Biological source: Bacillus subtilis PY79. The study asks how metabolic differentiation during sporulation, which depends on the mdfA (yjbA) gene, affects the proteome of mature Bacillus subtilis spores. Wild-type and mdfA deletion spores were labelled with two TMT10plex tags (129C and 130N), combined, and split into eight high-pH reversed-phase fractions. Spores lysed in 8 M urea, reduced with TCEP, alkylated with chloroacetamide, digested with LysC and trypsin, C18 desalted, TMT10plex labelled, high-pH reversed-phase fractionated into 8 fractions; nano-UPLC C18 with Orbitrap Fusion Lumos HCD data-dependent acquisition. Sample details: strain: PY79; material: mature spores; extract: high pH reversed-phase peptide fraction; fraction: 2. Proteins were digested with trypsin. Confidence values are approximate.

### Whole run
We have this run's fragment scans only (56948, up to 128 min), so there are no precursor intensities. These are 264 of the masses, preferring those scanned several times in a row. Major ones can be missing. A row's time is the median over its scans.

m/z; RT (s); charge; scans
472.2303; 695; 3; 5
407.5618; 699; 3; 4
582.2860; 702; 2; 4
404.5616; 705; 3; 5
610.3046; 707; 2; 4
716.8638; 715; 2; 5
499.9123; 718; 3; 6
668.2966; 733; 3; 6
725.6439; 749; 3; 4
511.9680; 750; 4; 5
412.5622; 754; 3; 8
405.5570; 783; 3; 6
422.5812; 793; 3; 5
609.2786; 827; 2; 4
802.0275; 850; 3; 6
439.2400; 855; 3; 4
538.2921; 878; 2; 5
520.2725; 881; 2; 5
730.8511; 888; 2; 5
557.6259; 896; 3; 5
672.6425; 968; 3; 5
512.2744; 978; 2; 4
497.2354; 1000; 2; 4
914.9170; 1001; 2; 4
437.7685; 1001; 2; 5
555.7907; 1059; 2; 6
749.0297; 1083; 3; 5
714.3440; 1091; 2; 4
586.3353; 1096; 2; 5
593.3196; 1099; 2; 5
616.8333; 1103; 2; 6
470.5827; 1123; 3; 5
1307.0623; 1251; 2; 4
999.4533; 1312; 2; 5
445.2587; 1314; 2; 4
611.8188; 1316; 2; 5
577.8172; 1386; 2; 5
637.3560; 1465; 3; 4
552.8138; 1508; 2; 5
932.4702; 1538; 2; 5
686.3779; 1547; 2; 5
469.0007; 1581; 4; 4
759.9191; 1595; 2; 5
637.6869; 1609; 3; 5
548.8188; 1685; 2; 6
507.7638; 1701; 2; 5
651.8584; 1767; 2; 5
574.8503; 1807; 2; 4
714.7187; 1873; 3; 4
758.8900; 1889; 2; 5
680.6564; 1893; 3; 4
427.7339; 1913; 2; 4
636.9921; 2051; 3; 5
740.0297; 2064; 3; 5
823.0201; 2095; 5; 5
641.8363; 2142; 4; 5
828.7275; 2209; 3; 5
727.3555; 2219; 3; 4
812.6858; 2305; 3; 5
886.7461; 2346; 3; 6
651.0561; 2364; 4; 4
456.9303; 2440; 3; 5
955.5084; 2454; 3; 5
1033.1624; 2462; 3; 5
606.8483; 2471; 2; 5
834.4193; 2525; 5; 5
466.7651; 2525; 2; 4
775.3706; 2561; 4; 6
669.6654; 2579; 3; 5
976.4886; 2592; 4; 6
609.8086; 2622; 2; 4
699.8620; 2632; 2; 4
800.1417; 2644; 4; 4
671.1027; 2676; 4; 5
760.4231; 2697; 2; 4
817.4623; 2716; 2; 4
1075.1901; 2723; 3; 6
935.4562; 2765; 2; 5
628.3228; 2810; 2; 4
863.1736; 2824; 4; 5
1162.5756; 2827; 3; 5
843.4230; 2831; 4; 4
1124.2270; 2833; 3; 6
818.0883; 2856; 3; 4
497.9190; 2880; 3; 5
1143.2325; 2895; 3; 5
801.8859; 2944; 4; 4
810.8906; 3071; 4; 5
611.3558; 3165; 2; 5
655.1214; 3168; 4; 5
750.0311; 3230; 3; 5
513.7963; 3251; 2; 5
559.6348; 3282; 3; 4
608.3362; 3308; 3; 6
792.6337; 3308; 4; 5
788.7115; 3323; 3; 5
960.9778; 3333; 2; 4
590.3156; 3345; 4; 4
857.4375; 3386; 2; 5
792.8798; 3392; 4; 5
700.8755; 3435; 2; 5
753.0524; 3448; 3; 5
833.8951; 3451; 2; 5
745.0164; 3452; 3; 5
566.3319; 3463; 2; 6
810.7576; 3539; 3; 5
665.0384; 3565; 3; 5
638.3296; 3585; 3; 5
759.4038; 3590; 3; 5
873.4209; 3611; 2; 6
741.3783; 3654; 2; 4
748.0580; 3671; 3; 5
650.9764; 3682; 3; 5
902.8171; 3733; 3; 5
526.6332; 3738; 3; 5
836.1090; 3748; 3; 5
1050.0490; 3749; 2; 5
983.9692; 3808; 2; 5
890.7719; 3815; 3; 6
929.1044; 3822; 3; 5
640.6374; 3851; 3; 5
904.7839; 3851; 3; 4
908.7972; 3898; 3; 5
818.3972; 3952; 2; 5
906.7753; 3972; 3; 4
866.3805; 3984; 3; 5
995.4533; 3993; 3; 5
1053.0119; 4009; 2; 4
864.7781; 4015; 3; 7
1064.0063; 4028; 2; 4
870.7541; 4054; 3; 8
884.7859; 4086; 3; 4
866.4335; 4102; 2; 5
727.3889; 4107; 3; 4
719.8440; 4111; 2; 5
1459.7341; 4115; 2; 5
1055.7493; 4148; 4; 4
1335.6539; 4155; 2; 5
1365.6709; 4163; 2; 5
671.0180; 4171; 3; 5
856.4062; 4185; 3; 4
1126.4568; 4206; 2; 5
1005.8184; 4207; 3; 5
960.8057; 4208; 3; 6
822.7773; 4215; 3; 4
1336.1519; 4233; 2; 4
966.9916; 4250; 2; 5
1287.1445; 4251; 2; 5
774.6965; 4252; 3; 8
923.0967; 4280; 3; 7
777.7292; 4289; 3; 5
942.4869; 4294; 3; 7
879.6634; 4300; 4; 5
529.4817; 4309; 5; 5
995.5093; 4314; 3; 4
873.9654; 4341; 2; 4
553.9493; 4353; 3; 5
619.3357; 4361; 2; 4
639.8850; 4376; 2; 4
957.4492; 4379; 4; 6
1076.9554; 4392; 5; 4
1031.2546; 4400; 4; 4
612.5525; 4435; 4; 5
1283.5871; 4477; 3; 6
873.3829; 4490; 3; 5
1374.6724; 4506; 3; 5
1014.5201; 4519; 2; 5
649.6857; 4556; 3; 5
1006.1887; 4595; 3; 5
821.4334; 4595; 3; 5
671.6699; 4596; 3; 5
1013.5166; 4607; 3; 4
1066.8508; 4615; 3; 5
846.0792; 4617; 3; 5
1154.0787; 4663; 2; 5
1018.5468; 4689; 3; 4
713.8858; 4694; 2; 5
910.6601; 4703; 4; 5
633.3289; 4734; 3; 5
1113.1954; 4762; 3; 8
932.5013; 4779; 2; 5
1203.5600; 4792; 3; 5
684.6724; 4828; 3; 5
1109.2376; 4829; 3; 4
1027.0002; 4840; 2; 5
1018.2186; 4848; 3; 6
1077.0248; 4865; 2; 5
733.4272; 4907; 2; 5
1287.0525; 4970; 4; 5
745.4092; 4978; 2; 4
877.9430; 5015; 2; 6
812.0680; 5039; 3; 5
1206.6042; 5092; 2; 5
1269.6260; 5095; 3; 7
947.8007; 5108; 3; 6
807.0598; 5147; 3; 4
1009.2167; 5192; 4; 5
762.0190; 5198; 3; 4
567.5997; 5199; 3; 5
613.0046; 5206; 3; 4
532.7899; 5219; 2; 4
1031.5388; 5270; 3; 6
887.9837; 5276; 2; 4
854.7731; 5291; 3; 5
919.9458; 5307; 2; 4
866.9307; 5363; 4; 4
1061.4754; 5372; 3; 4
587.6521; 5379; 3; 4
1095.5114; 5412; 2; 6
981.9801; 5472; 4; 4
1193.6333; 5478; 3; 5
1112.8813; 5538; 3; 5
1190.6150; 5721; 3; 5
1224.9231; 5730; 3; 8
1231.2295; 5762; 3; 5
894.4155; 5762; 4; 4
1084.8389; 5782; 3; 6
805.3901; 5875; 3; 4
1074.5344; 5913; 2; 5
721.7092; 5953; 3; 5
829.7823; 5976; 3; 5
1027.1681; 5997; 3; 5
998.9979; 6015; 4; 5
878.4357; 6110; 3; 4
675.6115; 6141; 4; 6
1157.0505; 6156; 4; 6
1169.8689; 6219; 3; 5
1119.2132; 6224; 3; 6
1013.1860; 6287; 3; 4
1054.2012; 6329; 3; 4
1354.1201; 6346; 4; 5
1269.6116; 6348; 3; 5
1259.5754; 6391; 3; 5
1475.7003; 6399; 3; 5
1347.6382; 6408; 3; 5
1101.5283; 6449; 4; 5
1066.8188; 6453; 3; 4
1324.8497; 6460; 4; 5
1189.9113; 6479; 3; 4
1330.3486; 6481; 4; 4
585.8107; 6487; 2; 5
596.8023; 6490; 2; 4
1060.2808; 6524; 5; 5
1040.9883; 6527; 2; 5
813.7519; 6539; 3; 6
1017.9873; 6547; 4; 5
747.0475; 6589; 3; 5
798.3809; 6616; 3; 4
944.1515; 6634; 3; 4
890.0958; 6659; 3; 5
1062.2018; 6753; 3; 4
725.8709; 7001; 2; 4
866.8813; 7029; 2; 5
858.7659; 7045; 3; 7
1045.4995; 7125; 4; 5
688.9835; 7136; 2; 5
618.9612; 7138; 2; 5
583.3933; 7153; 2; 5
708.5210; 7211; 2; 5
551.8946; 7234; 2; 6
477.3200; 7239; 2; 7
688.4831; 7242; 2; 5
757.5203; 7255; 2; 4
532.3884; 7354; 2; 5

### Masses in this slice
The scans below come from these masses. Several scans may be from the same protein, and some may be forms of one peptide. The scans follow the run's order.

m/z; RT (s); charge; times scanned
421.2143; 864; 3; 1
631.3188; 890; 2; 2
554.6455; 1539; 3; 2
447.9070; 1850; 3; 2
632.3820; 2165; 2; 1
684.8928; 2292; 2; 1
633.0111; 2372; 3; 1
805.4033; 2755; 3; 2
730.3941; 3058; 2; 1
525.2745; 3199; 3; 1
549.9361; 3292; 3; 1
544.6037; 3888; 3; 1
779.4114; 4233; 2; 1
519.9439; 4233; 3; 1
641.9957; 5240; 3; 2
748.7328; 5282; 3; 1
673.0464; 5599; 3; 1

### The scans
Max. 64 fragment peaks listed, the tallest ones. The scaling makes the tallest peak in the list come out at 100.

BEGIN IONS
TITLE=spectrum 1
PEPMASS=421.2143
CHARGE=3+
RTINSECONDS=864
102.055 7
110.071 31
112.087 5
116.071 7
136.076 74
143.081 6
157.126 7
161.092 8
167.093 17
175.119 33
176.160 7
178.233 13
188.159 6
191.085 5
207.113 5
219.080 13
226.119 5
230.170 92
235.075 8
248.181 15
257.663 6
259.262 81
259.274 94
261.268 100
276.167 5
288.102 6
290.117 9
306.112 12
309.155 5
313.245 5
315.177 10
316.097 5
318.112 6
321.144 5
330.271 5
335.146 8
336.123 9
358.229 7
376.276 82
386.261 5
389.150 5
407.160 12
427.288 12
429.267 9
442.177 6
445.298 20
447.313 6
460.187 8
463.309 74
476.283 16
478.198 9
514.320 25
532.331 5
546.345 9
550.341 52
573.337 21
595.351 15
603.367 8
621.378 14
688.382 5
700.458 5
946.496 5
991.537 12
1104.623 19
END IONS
Ion assignments: imm. Y 136.076, a2 161.092, cleaved tag 230.170, int(SM[+15.9949]A-18) 288.102, int(M[+15.9949]AA) 290.117, int(SM[+15.9949]A) 306.112, b3-18 318.112, b3 336.123, y1 376.276, b4-18 389.150, b4 407.160, y2-18 445.298, b5-18 460.187, y2 463.309, b5 478.198, y3-18 532.331, y3 550.341, y4-18 603.367, y4 621.378
Leading candidate: TSM[+15.9949]AAYASSK[+229.1629] (prob. 99%)
From: 2,3-dihydro-2,3-dihydroxybenzoate dehydrogenase (dhbA, P39071)

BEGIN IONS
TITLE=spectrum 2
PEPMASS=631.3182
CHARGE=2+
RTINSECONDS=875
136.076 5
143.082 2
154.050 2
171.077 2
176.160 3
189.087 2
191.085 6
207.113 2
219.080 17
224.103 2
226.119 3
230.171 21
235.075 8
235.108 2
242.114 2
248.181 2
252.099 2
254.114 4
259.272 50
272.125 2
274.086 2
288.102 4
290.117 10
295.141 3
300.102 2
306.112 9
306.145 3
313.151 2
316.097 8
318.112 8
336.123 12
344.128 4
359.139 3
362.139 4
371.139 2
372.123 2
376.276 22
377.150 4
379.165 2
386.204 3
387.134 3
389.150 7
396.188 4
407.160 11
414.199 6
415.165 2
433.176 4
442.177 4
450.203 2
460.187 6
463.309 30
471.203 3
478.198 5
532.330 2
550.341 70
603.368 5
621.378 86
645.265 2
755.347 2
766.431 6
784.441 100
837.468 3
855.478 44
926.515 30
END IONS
Same neutral mass as scan 1, in a different charge state and at about the same time. Shared peaks include that scan's b3, b4, b5, y1, y2, y3 and y4.
Ion assignments: imm. Y 136.076, int(AA) 143.082, b2-18 171.077, b2 189.087, int(M[+15.9949]A-28) 191.085, int(AY-28) 207.113, int(M[+15.9949]A) 219.080, cleaved tag 230.171, int(SM[+15.9949]) 235.075, int(AY) 235.108, b3-64 272.125, int(SM[+15.9949]A-18) 288.102, int(M[+15.9949]AA) 290.117, int(SM[+15.9949]A) 306.112, int(AAY) 306.145, b3-18 318.112, b3 336.123, y1 376.276, int(SM[+15.9949]AA) 377.150, a4 379.165, b4-18 389.150, b4 407.160, b5-64 414.199, a5 450.203, b5-18 460.187, y2 463.309, b5 478.198, y3-18 532.330, y3 550.341, y4-18 603.368, y4 621.378, y5-18 766.431, y5 784.441, y6-18 837.468, y6 855.478, y7 926.515
Leading candidate: TSM[+15.9949]AAYASSK[+229.1629] (prob. 99%)
From: 2,3-dihydro-2,3-dihydroxybenzoate dehydrogenase (dhbA, P39071)

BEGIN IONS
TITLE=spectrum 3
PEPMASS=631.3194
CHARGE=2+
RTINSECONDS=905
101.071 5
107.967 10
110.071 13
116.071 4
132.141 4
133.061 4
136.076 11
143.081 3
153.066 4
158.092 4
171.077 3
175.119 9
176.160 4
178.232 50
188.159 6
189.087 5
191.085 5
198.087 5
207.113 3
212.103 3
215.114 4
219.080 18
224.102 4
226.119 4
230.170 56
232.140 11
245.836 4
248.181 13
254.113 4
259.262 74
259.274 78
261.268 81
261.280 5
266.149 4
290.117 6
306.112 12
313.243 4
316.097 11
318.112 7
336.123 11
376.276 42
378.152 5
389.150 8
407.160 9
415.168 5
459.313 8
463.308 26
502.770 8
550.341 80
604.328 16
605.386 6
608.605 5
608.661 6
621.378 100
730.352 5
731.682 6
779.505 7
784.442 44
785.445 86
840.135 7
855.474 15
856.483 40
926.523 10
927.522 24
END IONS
Same precursor as scan 2. The peaks in common include scan 2's b4, y1, y2, y3, y4, y5, y6 and y7.
Ion assignments: imm. Y 136.076, b2-18 171.077, b2 189.087, cleaved tag 230.170, int(M[+15.9949]AA) 290.117, int(SM[+15.9949]A) 306.112, b3-18 318.112, b3 336.123, y1 376.276, b4-18 389.150, b4 407.160, y2 463.308, y3 550.341, y4 621.378, y5 784.442, y6 855.474, y7 926.523
Leading candidate: TSM[+15.9949]AAYASSK[+229.1629] (prob. 99%)
From: 2,3-dihydro-2,3-dihydroxybenzoate dehydrogenase (dhbA, P39071)

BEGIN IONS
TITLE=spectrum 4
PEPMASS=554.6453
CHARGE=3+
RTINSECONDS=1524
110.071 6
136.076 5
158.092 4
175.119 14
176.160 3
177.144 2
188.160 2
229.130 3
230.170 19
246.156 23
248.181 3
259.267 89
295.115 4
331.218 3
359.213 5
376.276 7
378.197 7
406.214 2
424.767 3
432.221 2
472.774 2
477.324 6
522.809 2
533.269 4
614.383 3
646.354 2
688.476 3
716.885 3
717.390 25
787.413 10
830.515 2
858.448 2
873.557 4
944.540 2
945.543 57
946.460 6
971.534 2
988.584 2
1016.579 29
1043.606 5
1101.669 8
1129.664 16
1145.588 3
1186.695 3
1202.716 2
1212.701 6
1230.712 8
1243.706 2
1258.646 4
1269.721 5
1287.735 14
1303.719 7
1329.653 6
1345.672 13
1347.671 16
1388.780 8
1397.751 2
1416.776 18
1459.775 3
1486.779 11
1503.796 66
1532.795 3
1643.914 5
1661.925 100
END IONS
Ion assignments: y1-17 158.092, y1 175.119, y2-17 229.130, cleaved tag 230.170, y2 246.156, a1 331.218, b1 359.213, y4 432.221, y5 533.269, y6 646.354, a2 688.476, y7 717.390, b4 830.515, b5 945.543, y10 946.460, a6 988.584, b6 1016.579, a7 1101.669, b7 1129.664, a8 1202.716, b8-18 1212.701, b8 1230.712, b9-18 1269.721, b9 1287.735, y11 1303.719, a10 1388.780, b10 1416.776, parent 1661.925
Leading candidate: [+229.1629]-EK[+229.1629]GGDALTGEAR (prob. 99%)
From: Thiamine-phosphate synthase (thiE, P39594)

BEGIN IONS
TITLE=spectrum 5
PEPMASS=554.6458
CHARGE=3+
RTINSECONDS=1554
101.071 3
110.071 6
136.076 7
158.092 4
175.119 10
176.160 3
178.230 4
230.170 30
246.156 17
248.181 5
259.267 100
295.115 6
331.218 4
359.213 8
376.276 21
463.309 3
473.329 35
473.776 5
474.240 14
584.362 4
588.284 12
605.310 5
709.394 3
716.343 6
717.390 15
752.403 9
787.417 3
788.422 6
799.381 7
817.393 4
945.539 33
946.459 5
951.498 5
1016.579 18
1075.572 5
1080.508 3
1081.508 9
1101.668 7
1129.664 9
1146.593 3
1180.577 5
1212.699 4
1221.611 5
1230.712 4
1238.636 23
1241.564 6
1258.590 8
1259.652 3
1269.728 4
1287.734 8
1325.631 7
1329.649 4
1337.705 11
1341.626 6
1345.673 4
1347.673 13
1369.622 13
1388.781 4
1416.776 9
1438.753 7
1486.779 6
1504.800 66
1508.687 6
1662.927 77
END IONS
Same precursor as scan 4. Recurring here: scan 4's b7, b8, b9, b10, y1, y2, y7 and y10.
Ion assignments: y1-17 158.092, y1 175.119, cleaved tag 230.170, y2 246.156, a1 331.218, b1 359.213, y7 717.390, b5 945.539, y10 946.459, b6 1016.579, a7 1101.668, b7 1129.664, b8-18 1212.699, b8 1230.712, b9-18 1269.728, b9 1287.734, a10 1388.781, b10 1416.776
Leading candidate: [+229.1629]-EK[+229.1629]GGDALTGEAR (prob. 99%)
From: Thiamine-phosphate synthase (thiE, P39594)

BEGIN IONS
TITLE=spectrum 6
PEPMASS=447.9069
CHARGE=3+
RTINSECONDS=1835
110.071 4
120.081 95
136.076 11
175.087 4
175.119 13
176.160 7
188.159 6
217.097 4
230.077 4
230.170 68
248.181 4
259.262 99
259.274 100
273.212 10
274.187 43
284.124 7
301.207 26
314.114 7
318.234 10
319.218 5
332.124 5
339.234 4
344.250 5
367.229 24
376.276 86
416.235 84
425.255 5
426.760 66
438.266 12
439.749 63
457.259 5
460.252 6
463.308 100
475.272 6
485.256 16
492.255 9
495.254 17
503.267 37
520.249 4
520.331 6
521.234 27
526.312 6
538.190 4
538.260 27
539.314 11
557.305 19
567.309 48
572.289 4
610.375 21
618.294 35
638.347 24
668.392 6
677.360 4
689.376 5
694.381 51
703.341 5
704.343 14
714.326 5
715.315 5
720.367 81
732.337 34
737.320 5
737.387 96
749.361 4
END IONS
Ion assignments: imm. H 110.071, imm. F 120.081, y1 175.119, cleaved tag 230.170, y2 274.187, a1 339.234, b1 367.229, b2 438.266, y4 460.252, a3 539.314, y5 557.305, b3 567.309, b4 638.347
Leading candidate: [+229.1629]-HAEAFPADVR (prob. 99%)
From: 2,3-dihydro-2,3-dihydroxybenzoate dehydrogenase (dhbA, P39071)

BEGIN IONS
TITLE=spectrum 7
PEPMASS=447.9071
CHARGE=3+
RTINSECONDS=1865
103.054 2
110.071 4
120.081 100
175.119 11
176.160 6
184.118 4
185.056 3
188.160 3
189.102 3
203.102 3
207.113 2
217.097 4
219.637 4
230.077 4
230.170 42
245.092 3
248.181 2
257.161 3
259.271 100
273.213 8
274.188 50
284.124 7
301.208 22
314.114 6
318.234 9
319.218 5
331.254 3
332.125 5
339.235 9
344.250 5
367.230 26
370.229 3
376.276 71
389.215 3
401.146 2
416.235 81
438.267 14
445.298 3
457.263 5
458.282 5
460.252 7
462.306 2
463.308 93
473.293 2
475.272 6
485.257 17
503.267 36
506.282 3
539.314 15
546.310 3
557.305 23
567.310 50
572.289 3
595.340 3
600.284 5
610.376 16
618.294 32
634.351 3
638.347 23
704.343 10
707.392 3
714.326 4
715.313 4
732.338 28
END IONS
Same precursor as scan 6. The peaks in common include that scan's b1, b2, b3, b4, y1, y2, y4 and y5.
Ion assignments: imm. H 110.071, imm. F 120.081, y1 175.119, b1^2 184.118, b2^2 219.637, cleaved tag 230.170, y2-17 257.161, y2 274.188, int(PAD) 284.124, a1 339.235, b1 367.230, y3 389.215, b2 438.267, y4 460.252, a3 539.314, y5 557.305, b3 567.310, b4 638.347
Leading candidate: [+229.1629]-HAEAFPADVR (prob. 99%)
From: 2,3-dihydro-2,3-dihydroxybenzoate dehydrogenase (dhbA, P39071)

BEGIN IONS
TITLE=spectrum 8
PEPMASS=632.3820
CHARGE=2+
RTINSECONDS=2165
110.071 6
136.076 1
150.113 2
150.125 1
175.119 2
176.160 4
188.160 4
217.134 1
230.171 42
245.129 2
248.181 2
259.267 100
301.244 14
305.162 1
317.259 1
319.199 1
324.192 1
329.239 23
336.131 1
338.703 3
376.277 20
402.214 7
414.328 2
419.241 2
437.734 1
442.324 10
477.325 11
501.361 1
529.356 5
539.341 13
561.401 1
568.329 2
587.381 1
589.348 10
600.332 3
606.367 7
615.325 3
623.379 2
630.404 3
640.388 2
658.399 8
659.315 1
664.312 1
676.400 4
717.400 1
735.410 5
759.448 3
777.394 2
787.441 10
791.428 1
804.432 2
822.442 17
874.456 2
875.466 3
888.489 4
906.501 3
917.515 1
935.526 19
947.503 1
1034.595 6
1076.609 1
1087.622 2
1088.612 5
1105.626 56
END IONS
Ion assignments: cleaved tag 230.171, a1 301.244, b1 329.239, y1 376.277, a2 414.328, b2 442.324, y2 477.325, a3 501.361, b3 529.356, y3 606.367, parent-18^2 623.379, a4 630.404, b4-18 640.388, b4 658.399, y4-18 717.400, y4 735.410, a5 759.448, b5 787.441, y5-18 804.432, y5 822.442, b6 888.489, y6-18 917.515, y6 935.526
Leading candidate: [+229.1629]-VISEETK[+229.1629] (prob. 99%)
From: Cell shape-determining protein MreB (mreB, Q01465) (or a close relative)

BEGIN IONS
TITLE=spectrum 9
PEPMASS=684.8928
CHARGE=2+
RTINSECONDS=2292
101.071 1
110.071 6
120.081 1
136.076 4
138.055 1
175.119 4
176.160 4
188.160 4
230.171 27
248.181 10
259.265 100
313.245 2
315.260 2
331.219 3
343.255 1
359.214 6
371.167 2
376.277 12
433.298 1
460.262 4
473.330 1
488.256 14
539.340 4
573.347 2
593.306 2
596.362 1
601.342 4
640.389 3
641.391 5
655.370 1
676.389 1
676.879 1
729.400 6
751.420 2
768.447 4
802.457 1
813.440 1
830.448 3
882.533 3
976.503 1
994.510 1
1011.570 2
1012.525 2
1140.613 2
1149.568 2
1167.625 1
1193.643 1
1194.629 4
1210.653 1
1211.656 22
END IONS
Ion assignments: imm. Q 101.071, imm. Y 136.076, cleaved tag 230.171, a1 331.219, b1 359.214, y1 376.277, a2 460.262, b2 488.256, y2 539.340, a3 573.347, b3 601.342, y3 640.389, b4 729.400, y4-17 751.420, y4 768.447, a5 802.457, b5 830.448
Leading candidate: [+229.1629]-EEIQTYK[+229.1629] (prob. 99%)
From: Thiamine-phosphate synthase (thiE, P39594)

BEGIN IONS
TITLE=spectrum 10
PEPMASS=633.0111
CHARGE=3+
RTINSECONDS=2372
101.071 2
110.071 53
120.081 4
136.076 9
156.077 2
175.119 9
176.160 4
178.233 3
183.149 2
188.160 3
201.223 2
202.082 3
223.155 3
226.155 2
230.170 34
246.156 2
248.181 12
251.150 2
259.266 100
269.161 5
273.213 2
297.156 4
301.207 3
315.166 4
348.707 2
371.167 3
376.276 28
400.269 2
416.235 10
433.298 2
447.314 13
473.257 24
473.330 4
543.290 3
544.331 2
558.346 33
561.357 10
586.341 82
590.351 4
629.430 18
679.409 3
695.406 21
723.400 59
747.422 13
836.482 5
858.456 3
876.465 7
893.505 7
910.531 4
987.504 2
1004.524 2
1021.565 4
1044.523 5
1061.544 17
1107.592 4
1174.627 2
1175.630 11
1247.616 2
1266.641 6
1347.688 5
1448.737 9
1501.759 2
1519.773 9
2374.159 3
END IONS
Ion assignments: imm. Q 101.071, imm. H 110.071, int(IH-28) 223.155, cleaved tag 230.170, int(IH) 251.150, a1 273.213, b1 301.207, y1 376.276, b2 416.235, y2 447.314, b3 473.257, y3-17 544.331, a4 558.346, y3 561.357, b4 586.341, a5 695.406, b5 723.400, y5 747.422, b6 836.482, y6-18 858.456, y6 876.465, b7 893.505, y7-17 987.504, y7 1004.524, b8 1021.565, y8-17 1044.523, y8 1061.544, y9 1174.627, b10-18 1247.616
Leading candidate: [+229.1629]-ADGIHIGQEDANAK[+229.1629] (prob. 99%)
From: Thiamine-phosphate synthase (thiE, P39594)

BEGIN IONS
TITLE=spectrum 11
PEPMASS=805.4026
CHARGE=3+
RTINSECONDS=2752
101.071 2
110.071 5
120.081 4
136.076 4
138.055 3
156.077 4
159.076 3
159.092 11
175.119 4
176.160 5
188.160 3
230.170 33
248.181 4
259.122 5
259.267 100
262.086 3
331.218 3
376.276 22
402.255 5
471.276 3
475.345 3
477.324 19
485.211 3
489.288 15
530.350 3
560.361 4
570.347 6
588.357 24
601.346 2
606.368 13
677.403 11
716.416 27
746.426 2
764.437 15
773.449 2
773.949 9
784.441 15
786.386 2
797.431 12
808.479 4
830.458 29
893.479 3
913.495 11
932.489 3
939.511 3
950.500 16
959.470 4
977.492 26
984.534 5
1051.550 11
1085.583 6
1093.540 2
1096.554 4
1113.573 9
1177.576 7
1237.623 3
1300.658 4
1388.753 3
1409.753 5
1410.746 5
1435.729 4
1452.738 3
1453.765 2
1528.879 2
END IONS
Ion assignments: imm. Q 101.071, int(AS) 159.076, imm. W 159.092, cleaved tag 230.170, int(NM[+15.9949]) 262.086, b1 331.218, y1 376.276, b2 402.255, b3-18 471.276, y2 477.324, b3 489.288, a4 560.361, b4-18 570.347, b4 588.357, y3 606.368, y4 677.403, b5 716.416, y5-18 746.426, y5 764.437, b6 830.458, y6 893.479, b7-64 913.495, y7-18 932.489, y7 950.500, b7 977.492, b8-64 984.534, y8 1051.550, b9-64 1113.573, b9 1177.576, y9 1237.623
Leading candidate: [+229.1629]-TASVQNM[+15.9949]AEWTGESAETK[+229.1629] (prob. 99%)
From: Uncharacterized metallophosphoesterase YunD (yunD, O32133)

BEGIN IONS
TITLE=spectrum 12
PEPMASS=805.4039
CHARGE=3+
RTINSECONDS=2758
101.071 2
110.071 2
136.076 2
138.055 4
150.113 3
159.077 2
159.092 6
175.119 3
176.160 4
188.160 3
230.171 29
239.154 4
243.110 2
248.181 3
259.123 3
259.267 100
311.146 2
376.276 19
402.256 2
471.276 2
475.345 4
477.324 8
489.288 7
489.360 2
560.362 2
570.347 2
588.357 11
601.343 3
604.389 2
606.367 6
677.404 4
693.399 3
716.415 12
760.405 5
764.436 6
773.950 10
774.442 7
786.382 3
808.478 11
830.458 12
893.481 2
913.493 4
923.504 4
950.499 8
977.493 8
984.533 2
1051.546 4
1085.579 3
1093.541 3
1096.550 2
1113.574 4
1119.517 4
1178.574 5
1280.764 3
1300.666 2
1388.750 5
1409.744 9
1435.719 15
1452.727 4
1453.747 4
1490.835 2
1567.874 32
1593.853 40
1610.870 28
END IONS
The same precursor as scan 11 and at about the same time. Shared peaks include that scan's y1, y2, y3, y4, y5, y6, y7 and y8.
Ion assignments: imm. Q 101.071, imm. W 159.092, cleaved tag 230.171, y1 376.276, b2 402.256, b3-18 471.276, y2 477.324, b3 489.288, a4 560.362, b4-18 570.347, b4 588.357, y3 606.367, y4 677.404, b5 716.415, y5 764.436, b6 830.458, y6 893.481, b7-64 913.493, y7 950.499, b7 977.493, b8-64 984.533, y8 1051.546, b9-64 1113.574
Leading candidate: [+229.1629]-TASVQNM[+15.9949]AEWTGESAETK[+229.1629] (prob. 99%)
From: Uncharacterized metallophosphoesterase YunD (yunD, O32133)

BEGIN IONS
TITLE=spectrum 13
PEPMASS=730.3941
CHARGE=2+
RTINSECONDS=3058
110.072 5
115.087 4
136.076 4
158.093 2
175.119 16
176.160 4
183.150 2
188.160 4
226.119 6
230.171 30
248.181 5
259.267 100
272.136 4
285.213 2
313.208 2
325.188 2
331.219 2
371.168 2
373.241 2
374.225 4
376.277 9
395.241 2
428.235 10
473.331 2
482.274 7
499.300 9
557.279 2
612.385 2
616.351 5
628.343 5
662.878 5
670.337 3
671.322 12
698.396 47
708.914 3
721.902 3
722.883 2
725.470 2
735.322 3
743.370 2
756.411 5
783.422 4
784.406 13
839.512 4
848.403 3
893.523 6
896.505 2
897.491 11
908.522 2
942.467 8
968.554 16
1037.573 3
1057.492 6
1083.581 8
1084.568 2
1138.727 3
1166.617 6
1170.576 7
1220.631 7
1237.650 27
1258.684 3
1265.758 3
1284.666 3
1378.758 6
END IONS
Ion assignments: y1-17 158.093, y1 175.119, cleaved tag 230.171, y2-17 272.136, b2-64 428.235, y4-17 482.274, y4 499.300, b3-64 557.279, y5 612.385, b4-64 671.322, parent-64^2 698.396, y6 725.470, b4 735.322, b5-64 784.406, y7 839.512, b5 848.403, b6-64 897.491, y8 968.554, y9 1083.581
Leading candidate: [+229.1629]-M[+15.9949]N[+0.9840]ENIIPLNR (prob. 99%)
From: Uncharacterized protein YurS (yurS, O32160)

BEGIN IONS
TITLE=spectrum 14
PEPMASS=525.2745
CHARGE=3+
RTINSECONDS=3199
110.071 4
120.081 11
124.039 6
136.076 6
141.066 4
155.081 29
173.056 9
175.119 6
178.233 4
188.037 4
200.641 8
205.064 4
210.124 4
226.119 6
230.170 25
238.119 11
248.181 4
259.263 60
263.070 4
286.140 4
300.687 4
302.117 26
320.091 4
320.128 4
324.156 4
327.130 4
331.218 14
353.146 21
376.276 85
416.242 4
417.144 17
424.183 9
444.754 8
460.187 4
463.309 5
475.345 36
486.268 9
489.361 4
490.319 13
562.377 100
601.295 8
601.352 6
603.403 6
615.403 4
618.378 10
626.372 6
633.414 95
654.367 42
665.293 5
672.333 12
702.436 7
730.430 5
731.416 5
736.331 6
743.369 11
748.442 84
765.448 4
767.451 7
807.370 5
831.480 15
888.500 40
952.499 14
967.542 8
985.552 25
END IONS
Ion assignments: y1 175.119, cleaved tag 230.170, b1 331.218, y4-64 486.268, y5-64 601.295, a4 626.372, b4 654.367, y5 665.293, y6-64 672.333, y6 736.331, y7-64 743.369, b5 767.451, y7 807.370
Leading candidate: [+229.1629]-TPPELAADIM[+15.9949]DR (prob. 90%)
From: Cell shape-determining protein MreB (mreB, Q01465)

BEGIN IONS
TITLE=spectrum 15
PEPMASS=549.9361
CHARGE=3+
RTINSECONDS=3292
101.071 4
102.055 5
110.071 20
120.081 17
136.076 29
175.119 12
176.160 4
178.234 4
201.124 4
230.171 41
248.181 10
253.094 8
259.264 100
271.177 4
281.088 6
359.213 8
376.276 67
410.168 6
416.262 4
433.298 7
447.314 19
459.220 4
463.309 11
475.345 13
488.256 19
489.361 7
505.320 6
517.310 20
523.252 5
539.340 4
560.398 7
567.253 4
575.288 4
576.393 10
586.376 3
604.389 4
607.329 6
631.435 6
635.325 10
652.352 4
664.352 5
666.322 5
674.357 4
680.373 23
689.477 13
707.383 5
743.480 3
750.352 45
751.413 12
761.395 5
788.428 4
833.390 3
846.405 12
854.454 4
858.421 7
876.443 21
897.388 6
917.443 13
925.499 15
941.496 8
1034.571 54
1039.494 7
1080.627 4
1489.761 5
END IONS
Ion assignments: imm. Q 101.071, imm. E 102.055, imm. F 120.081, imm. Y 136.076, y1 175.119, cleaved tag 230.171, y2-17 271.177, b1 359.213, y3 416.262, b2 488.256, y4 517.310, a3 607.329, b3 635.325, y5 680.373, b4 750.352, y6 751.413, b5-64 833.390, b5 897.388
Leading candidate: [+229.1629]-EEFDM[+15.9949]AYTQLR (prob. 99%)
From: Uncharacterized protein YurS (yurS, O32160)

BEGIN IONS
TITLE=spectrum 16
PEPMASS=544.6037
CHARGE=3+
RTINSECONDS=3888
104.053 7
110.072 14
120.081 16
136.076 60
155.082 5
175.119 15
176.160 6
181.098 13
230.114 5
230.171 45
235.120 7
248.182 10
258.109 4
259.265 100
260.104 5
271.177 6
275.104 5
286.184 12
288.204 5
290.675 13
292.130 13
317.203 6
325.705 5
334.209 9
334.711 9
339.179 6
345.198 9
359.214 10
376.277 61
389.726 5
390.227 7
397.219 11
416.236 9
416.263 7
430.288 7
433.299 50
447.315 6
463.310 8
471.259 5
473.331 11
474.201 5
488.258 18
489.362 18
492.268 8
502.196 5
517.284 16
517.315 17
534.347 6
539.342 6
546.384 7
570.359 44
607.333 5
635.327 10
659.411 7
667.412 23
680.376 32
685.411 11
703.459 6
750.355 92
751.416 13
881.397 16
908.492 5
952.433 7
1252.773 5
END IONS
Against scan 15, the neutral mass is about 16.00 Da lighter. Recurring here: scan 15's b2, b3, b4, y1, y3, y4, y5 and y6. Shifted by that mass: scan 15's b5 to 881.397.
Ion assignments: imm. M 104.053, imm. F 120.081, imm. Y 136.076, y1 175.119, cleaved tag 230.171, y2-17 271.177, y2 288.204, b1 359.214, y3 416.263, b2 488.258, y4 517.315, a3 607.333, b3 635.327, y5 680.376, b4 750.355, y6 751.416, b5 881.397, b6 952.433
Leading candidate: [+229.1629]-EEFDMAYTQLR (prob. 99%)
From: Uncharacterized protein YurS (yurS, O32160)

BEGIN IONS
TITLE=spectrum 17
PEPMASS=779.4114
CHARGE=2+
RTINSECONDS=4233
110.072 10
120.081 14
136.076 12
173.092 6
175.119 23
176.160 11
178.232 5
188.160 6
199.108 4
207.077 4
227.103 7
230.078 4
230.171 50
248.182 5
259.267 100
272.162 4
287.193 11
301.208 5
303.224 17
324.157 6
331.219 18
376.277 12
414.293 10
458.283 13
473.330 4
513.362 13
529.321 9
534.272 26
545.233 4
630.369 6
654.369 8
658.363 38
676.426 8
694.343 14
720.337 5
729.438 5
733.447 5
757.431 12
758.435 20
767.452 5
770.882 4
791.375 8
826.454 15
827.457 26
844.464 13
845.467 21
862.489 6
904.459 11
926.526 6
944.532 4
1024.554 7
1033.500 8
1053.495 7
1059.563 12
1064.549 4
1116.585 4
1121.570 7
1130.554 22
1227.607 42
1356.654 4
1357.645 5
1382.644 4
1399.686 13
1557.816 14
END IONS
Compared with scan 14, this peptide measures about 15.99 Da lighter. The peaks in common include that scan's b1, b4, b5 and y1. Moved by the same mass: scan 14's y6 to 720.337, y7 to 791.375.
Ion assignments: y1 175.119, cleaved tag 230.171, a1 303.224, int(PPE) 324.157, b1 331.219, y4 534.272, b4 654.369, y6 720.337, b5 767.452, y7 791.375, y8 904.459, b8 1024.554, y9 1033.500, y10 1130.554, y11 1227.607, parent 1557.816
Leading candidate: [+229.1629]-TPPELAADIMDR (prob. 99%)
From: Cell shape-determining protein MreB (mreB, Q01465)

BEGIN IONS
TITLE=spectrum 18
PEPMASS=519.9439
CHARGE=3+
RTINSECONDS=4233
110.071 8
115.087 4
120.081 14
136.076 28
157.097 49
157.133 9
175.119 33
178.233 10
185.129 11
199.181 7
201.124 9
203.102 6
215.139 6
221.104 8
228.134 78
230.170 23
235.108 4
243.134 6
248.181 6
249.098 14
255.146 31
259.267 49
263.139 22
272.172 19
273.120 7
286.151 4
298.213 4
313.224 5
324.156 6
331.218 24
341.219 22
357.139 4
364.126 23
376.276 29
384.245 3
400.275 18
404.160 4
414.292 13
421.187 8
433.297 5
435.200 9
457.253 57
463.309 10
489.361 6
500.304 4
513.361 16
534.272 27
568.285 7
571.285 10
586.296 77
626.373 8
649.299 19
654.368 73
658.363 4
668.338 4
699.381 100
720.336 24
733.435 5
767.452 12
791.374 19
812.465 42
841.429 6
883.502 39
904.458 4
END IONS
Same neutral mass as scan 17, in a different charge state and at about the same time. The peaks in common include scan 17's b1, b4, b5, y1, y4, y6, y7 and y8.
Ion assignments: y1 175.119, cleaved tag 230.170, y2-17 273.120, int(PPE) 324.156, b1 331.218, a2 400.275, y3-17 404.160, y3 421.187, y4 534.272, a4 626.373, y5 649.299, b4 654.368, y6 720.336, b5 767.452, y7 791.374, y8 904.458
Leading candidate: [+229.1629]-TPPELAADIMDR (prob. 99%)
From: Cell shape-determining protein MreB (mreB, Q01465)

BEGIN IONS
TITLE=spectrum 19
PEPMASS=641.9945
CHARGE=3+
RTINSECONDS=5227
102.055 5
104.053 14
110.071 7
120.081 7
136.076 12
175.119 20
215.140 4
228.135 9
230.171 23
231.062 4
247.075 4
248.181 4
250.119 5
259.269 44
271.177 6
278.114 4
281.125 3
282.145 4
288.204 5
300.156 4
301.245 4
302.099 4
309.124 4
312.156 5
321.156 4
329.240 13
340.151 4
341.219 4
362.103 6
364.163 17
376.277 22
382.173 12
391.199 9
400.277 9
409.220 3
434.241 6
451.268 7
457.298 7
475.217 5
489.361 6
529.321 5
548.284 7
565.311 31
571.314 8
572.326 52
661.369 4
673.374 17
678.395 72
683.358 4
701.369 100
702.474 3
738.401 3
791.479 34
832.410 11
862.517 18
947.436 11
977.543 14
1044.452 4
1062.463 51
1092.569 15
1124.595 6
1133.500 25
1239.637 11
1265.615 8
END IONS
Ion assignments: imm. E 102.055, imm. M 104.053, imm. Y 136.076, y1 175.119, int(IN) 228.135, cleaved tag 230.171, int(DD) 231.062, int(MD) 247.075, int(NY-28) 250.119, y2-17 271.177, int(NY) 278.114, y2 288.204, int(DAI) 300.156, a1 301.245, int(GDE) 302.099, b1 329.240, int(IIN) 341.219, int(MDD) 362.103, int(INY) 391.199, b2 400.277, y3-17 434.241, y3 451.268, b3 457.298, y4-17 548.284, y4 565.311, b4 572.326, y5-17 661.369, a5 673.374, y5 678.395, b5-18 683.358, b5 701.369, y6 791.479, b6 832.410, y7 862.517, b7 947.436, y8 977.543, b8-18 1044.452, b8 1062.463, y9 1092.569, b9 1133.500
Leading candidate: [+229.1629]-VAGDEMDDAIINYIR (prob. 99%)
From: Cell shape-determining protein MreB (mreB, Q01465)

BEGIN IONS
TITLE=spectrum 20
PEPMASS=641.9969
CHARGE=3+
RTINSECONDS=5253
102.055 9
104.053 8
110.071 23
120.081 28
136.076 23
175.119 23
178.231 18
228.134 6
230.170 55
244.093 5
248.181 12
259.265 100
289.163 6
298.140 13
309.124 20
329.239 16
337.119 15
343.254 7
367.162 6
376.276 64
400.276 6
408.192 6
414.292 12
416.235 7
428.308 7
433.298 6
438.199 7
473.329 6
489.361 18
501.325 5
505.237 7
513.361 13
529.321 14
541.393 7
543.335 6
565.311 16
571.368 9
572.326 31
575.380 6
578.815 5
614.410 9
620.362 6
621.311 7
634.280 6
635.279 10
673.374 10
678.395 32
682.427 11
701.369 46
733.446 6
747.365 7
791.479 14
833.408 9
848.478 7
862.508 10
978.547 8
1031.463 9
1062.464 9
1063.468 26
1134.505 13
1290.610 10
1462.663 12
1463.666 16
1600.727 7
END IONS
The same precursor as scan 19 and at about the same time. The peaks in common include scan 19's b2, b4, b5, b8, y1, y4, y5 and y6.
Ion assignments: imm. E 102.055, imm. M 104.053, imm. Y 136.076, y1 175.119, cleaved tag 230.170, int(AGD) 244.093, b1 329.239, b2 400.276, y4 565.311, b4 572.326, a5 673.374, y5 678.395, b5 701.369, y6 791.479, b8 1062.464
Leading candidate: [+229.1629]-VAGDEMDDAIINYIR (prob. 99%)
From: Cell shape-determining protein MreB (mreB, Q01465)

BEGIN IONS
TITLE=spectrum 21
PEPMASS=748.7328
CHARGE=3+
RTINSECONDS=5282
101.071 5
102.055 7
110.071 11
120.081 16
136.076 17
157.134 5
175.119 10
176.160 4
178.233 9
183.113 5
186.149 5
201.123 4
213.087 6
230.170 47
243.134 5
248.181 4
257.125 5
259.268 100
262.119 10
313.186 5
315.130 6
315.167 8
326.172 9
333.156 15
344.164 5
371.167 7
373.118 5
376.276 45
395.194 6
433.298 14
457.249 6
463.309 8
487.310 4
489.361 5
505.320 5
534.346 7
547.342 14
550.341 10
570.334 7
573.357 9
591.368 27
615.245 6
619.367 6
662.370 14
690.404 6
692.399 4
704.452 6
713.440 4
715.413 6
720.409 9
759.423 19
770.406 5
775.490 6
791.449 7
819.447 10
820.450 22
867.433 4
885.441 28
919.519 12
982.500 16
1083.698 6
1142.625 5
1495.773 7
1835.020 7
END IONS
Ion assignments: imm. E 102.055, cleaved tag 230.170, int(DPL) 326.172, b3 344.164, y1 376.276, y2 433.298, b4 457.249, y3 534.346, b5 570.334, y4-18 573.357, y4 591.368, y5 704.452, b7 770.406, y6 775.490, b8-18 867.433, b8 885.441, b9 982.500
Leading candidate: M[+15.9949]PVLIAEDPLDC[+57.0215]VAIGTGK[+229.1629] (prob. 95%)
From: Cell shape-determining protein MreB (mreB, Q01465)

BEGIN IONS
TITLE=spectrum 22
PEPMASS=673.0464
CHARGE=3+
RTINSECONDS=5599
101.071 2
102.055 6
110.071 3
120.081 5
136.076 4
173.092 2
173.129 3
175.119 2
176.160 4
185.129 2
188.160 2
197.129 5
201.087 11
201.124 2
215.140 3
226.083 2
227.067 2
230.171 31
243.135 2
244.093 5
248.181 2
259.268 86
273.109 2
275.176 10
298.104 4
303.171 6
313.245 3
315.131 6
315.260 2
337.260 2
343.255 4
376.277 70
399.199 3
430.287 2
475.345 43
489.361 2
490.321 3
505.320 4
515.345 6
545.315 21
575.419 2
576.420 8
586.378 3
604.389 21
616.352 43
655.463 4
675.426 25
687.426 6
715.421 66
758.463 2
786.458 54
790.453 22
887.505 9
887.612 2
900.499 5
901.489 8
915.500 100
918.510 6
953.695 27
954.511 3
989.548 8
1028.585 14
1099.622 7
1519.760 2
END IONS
Ion assignments: imm. Q 101.071, imm. E 102.055, int(AE-28) 173.092, int(LA) 185.129, int(AE) 201.087, int(EL-28) 215.140, cleaved tag 230.171, int(EL) 243.135, int(QD) 244.093, int(AQD) 315.131, a1 315.260, b1 343.255, y1 376.277, b2 430.287, y2 475.345, b3 545.315, y3-18 586.378, y3 604.389, b4 616.352, y4 675.426, a5 687.426, b5 715.421, a6 758.463, b6 786.458, y5 790.453, a7 887.505, y6-18 900.499, y6-17 901.489, b7 915.500, y6 918.510, y7 989.548, b8 1028.585, b9 1099.622
Leading candidate: [+229.1629]-LSDAVAELAQDAEVK[+229.1629] (prob. 99%)
From: Uncharacterized metallophosphoesterase YunD (yunD, O32133)

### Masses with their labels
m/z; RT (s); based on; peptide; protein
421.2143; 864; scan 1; TSM[+15.9949]AAYASSK[+229.1629]; dhbA
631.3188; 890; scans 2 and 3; TSM[+15.9949]AAYASSK[+229.1629]; dhbA
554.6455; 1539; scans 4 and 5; [+229.1629]-EK[+229.1629]GGDALTGEAR; thiE
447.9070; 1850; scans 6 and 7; [+229.1629]-HAEAFPADVR; dhbA
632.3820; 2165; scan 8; [+229.1629]-VISEETK[+229.1629]; mreB (or a close relative)
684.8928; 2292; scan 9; [+229.1629]-EEIQTYK[+229.1629]; thiE
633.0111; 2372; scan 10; [+229.1629]-ADGIHIGQEDANAK[+229.1629]; thiE
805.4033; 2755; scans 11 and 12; [+229.1629]-TASVQNM[+15.9949]AEWTGESAETK[+229.1629]; yunD
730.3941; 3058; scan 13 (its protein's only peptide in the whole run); [+229.1629]-M[+15.9949]N[+0.9840]ENIIPLNR; yurS (rests on one peptide)
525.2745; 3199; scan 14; [+229.1629]-TPPELAADIM[+15.9949]DR; mreB
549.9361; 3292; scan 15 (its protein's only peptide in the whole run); [+229.1629]-EEFDM[+15.9949]AYTQLR; yurS (rests on one peptide)
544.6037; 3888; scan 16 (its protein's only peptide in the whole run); [+229.1629]-EEFDMAYTQLR; yurS (rests on one peptide)
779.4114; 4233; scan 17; [+229.1629]-TPPELAADIMDR; mreB
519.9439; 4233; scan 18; [+229.1629]-TPPELAADIMDR; mreB
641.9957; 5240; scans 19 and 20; [+229.1629]-VAGDEMDDAIINYIR; mreB
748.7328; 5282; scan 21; M[+15.9949]PVLIAEDPLDC[+57.0215]VAIGTGK[+229.1629]; mreB
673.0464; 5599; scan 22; [+229.1629]-LSDAVAELAQDAEVK[+229.1629]; yunD

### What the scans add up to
- Scans 1, 2, 3, 6 and 7: 2 peptides of 2,3-dihydro-2,3-dihydroxybenzoate dehydrogenase (dhbA, P39071). These scans cover residues 58-67 and 152-161 of its 261 residues.
- Scans 4, 5, 9 and 10: 3 peptides of Thiamine-phosphate synthase (thiE, P39594). These scans cover residues 47-58, 90-103 and 213-219 of its 222 residues.
- Scans 8, 14, 17, 18, 19, 20 and 21: 4 peptides of Cell shape-determining protein MreB (mreB, Q01465). These scans cover residues 182-196, 271-282 and 299-324 of its 337 residues. 1 of the peptides could also come from a close relative.
- Scans 11, 12 and 22: 2 peptides of Uncharacterized metallophosphoesterase YunD (yunD, O32133). These scans cover residues 246-263 and 277-291 of its 462 residues.
- Scans 13, 15 and 16: 2 peptides of Uncharacterized protein YurS (yurS, O32160). These scans cover residues 1-10 and 58-68 of its 91 residues.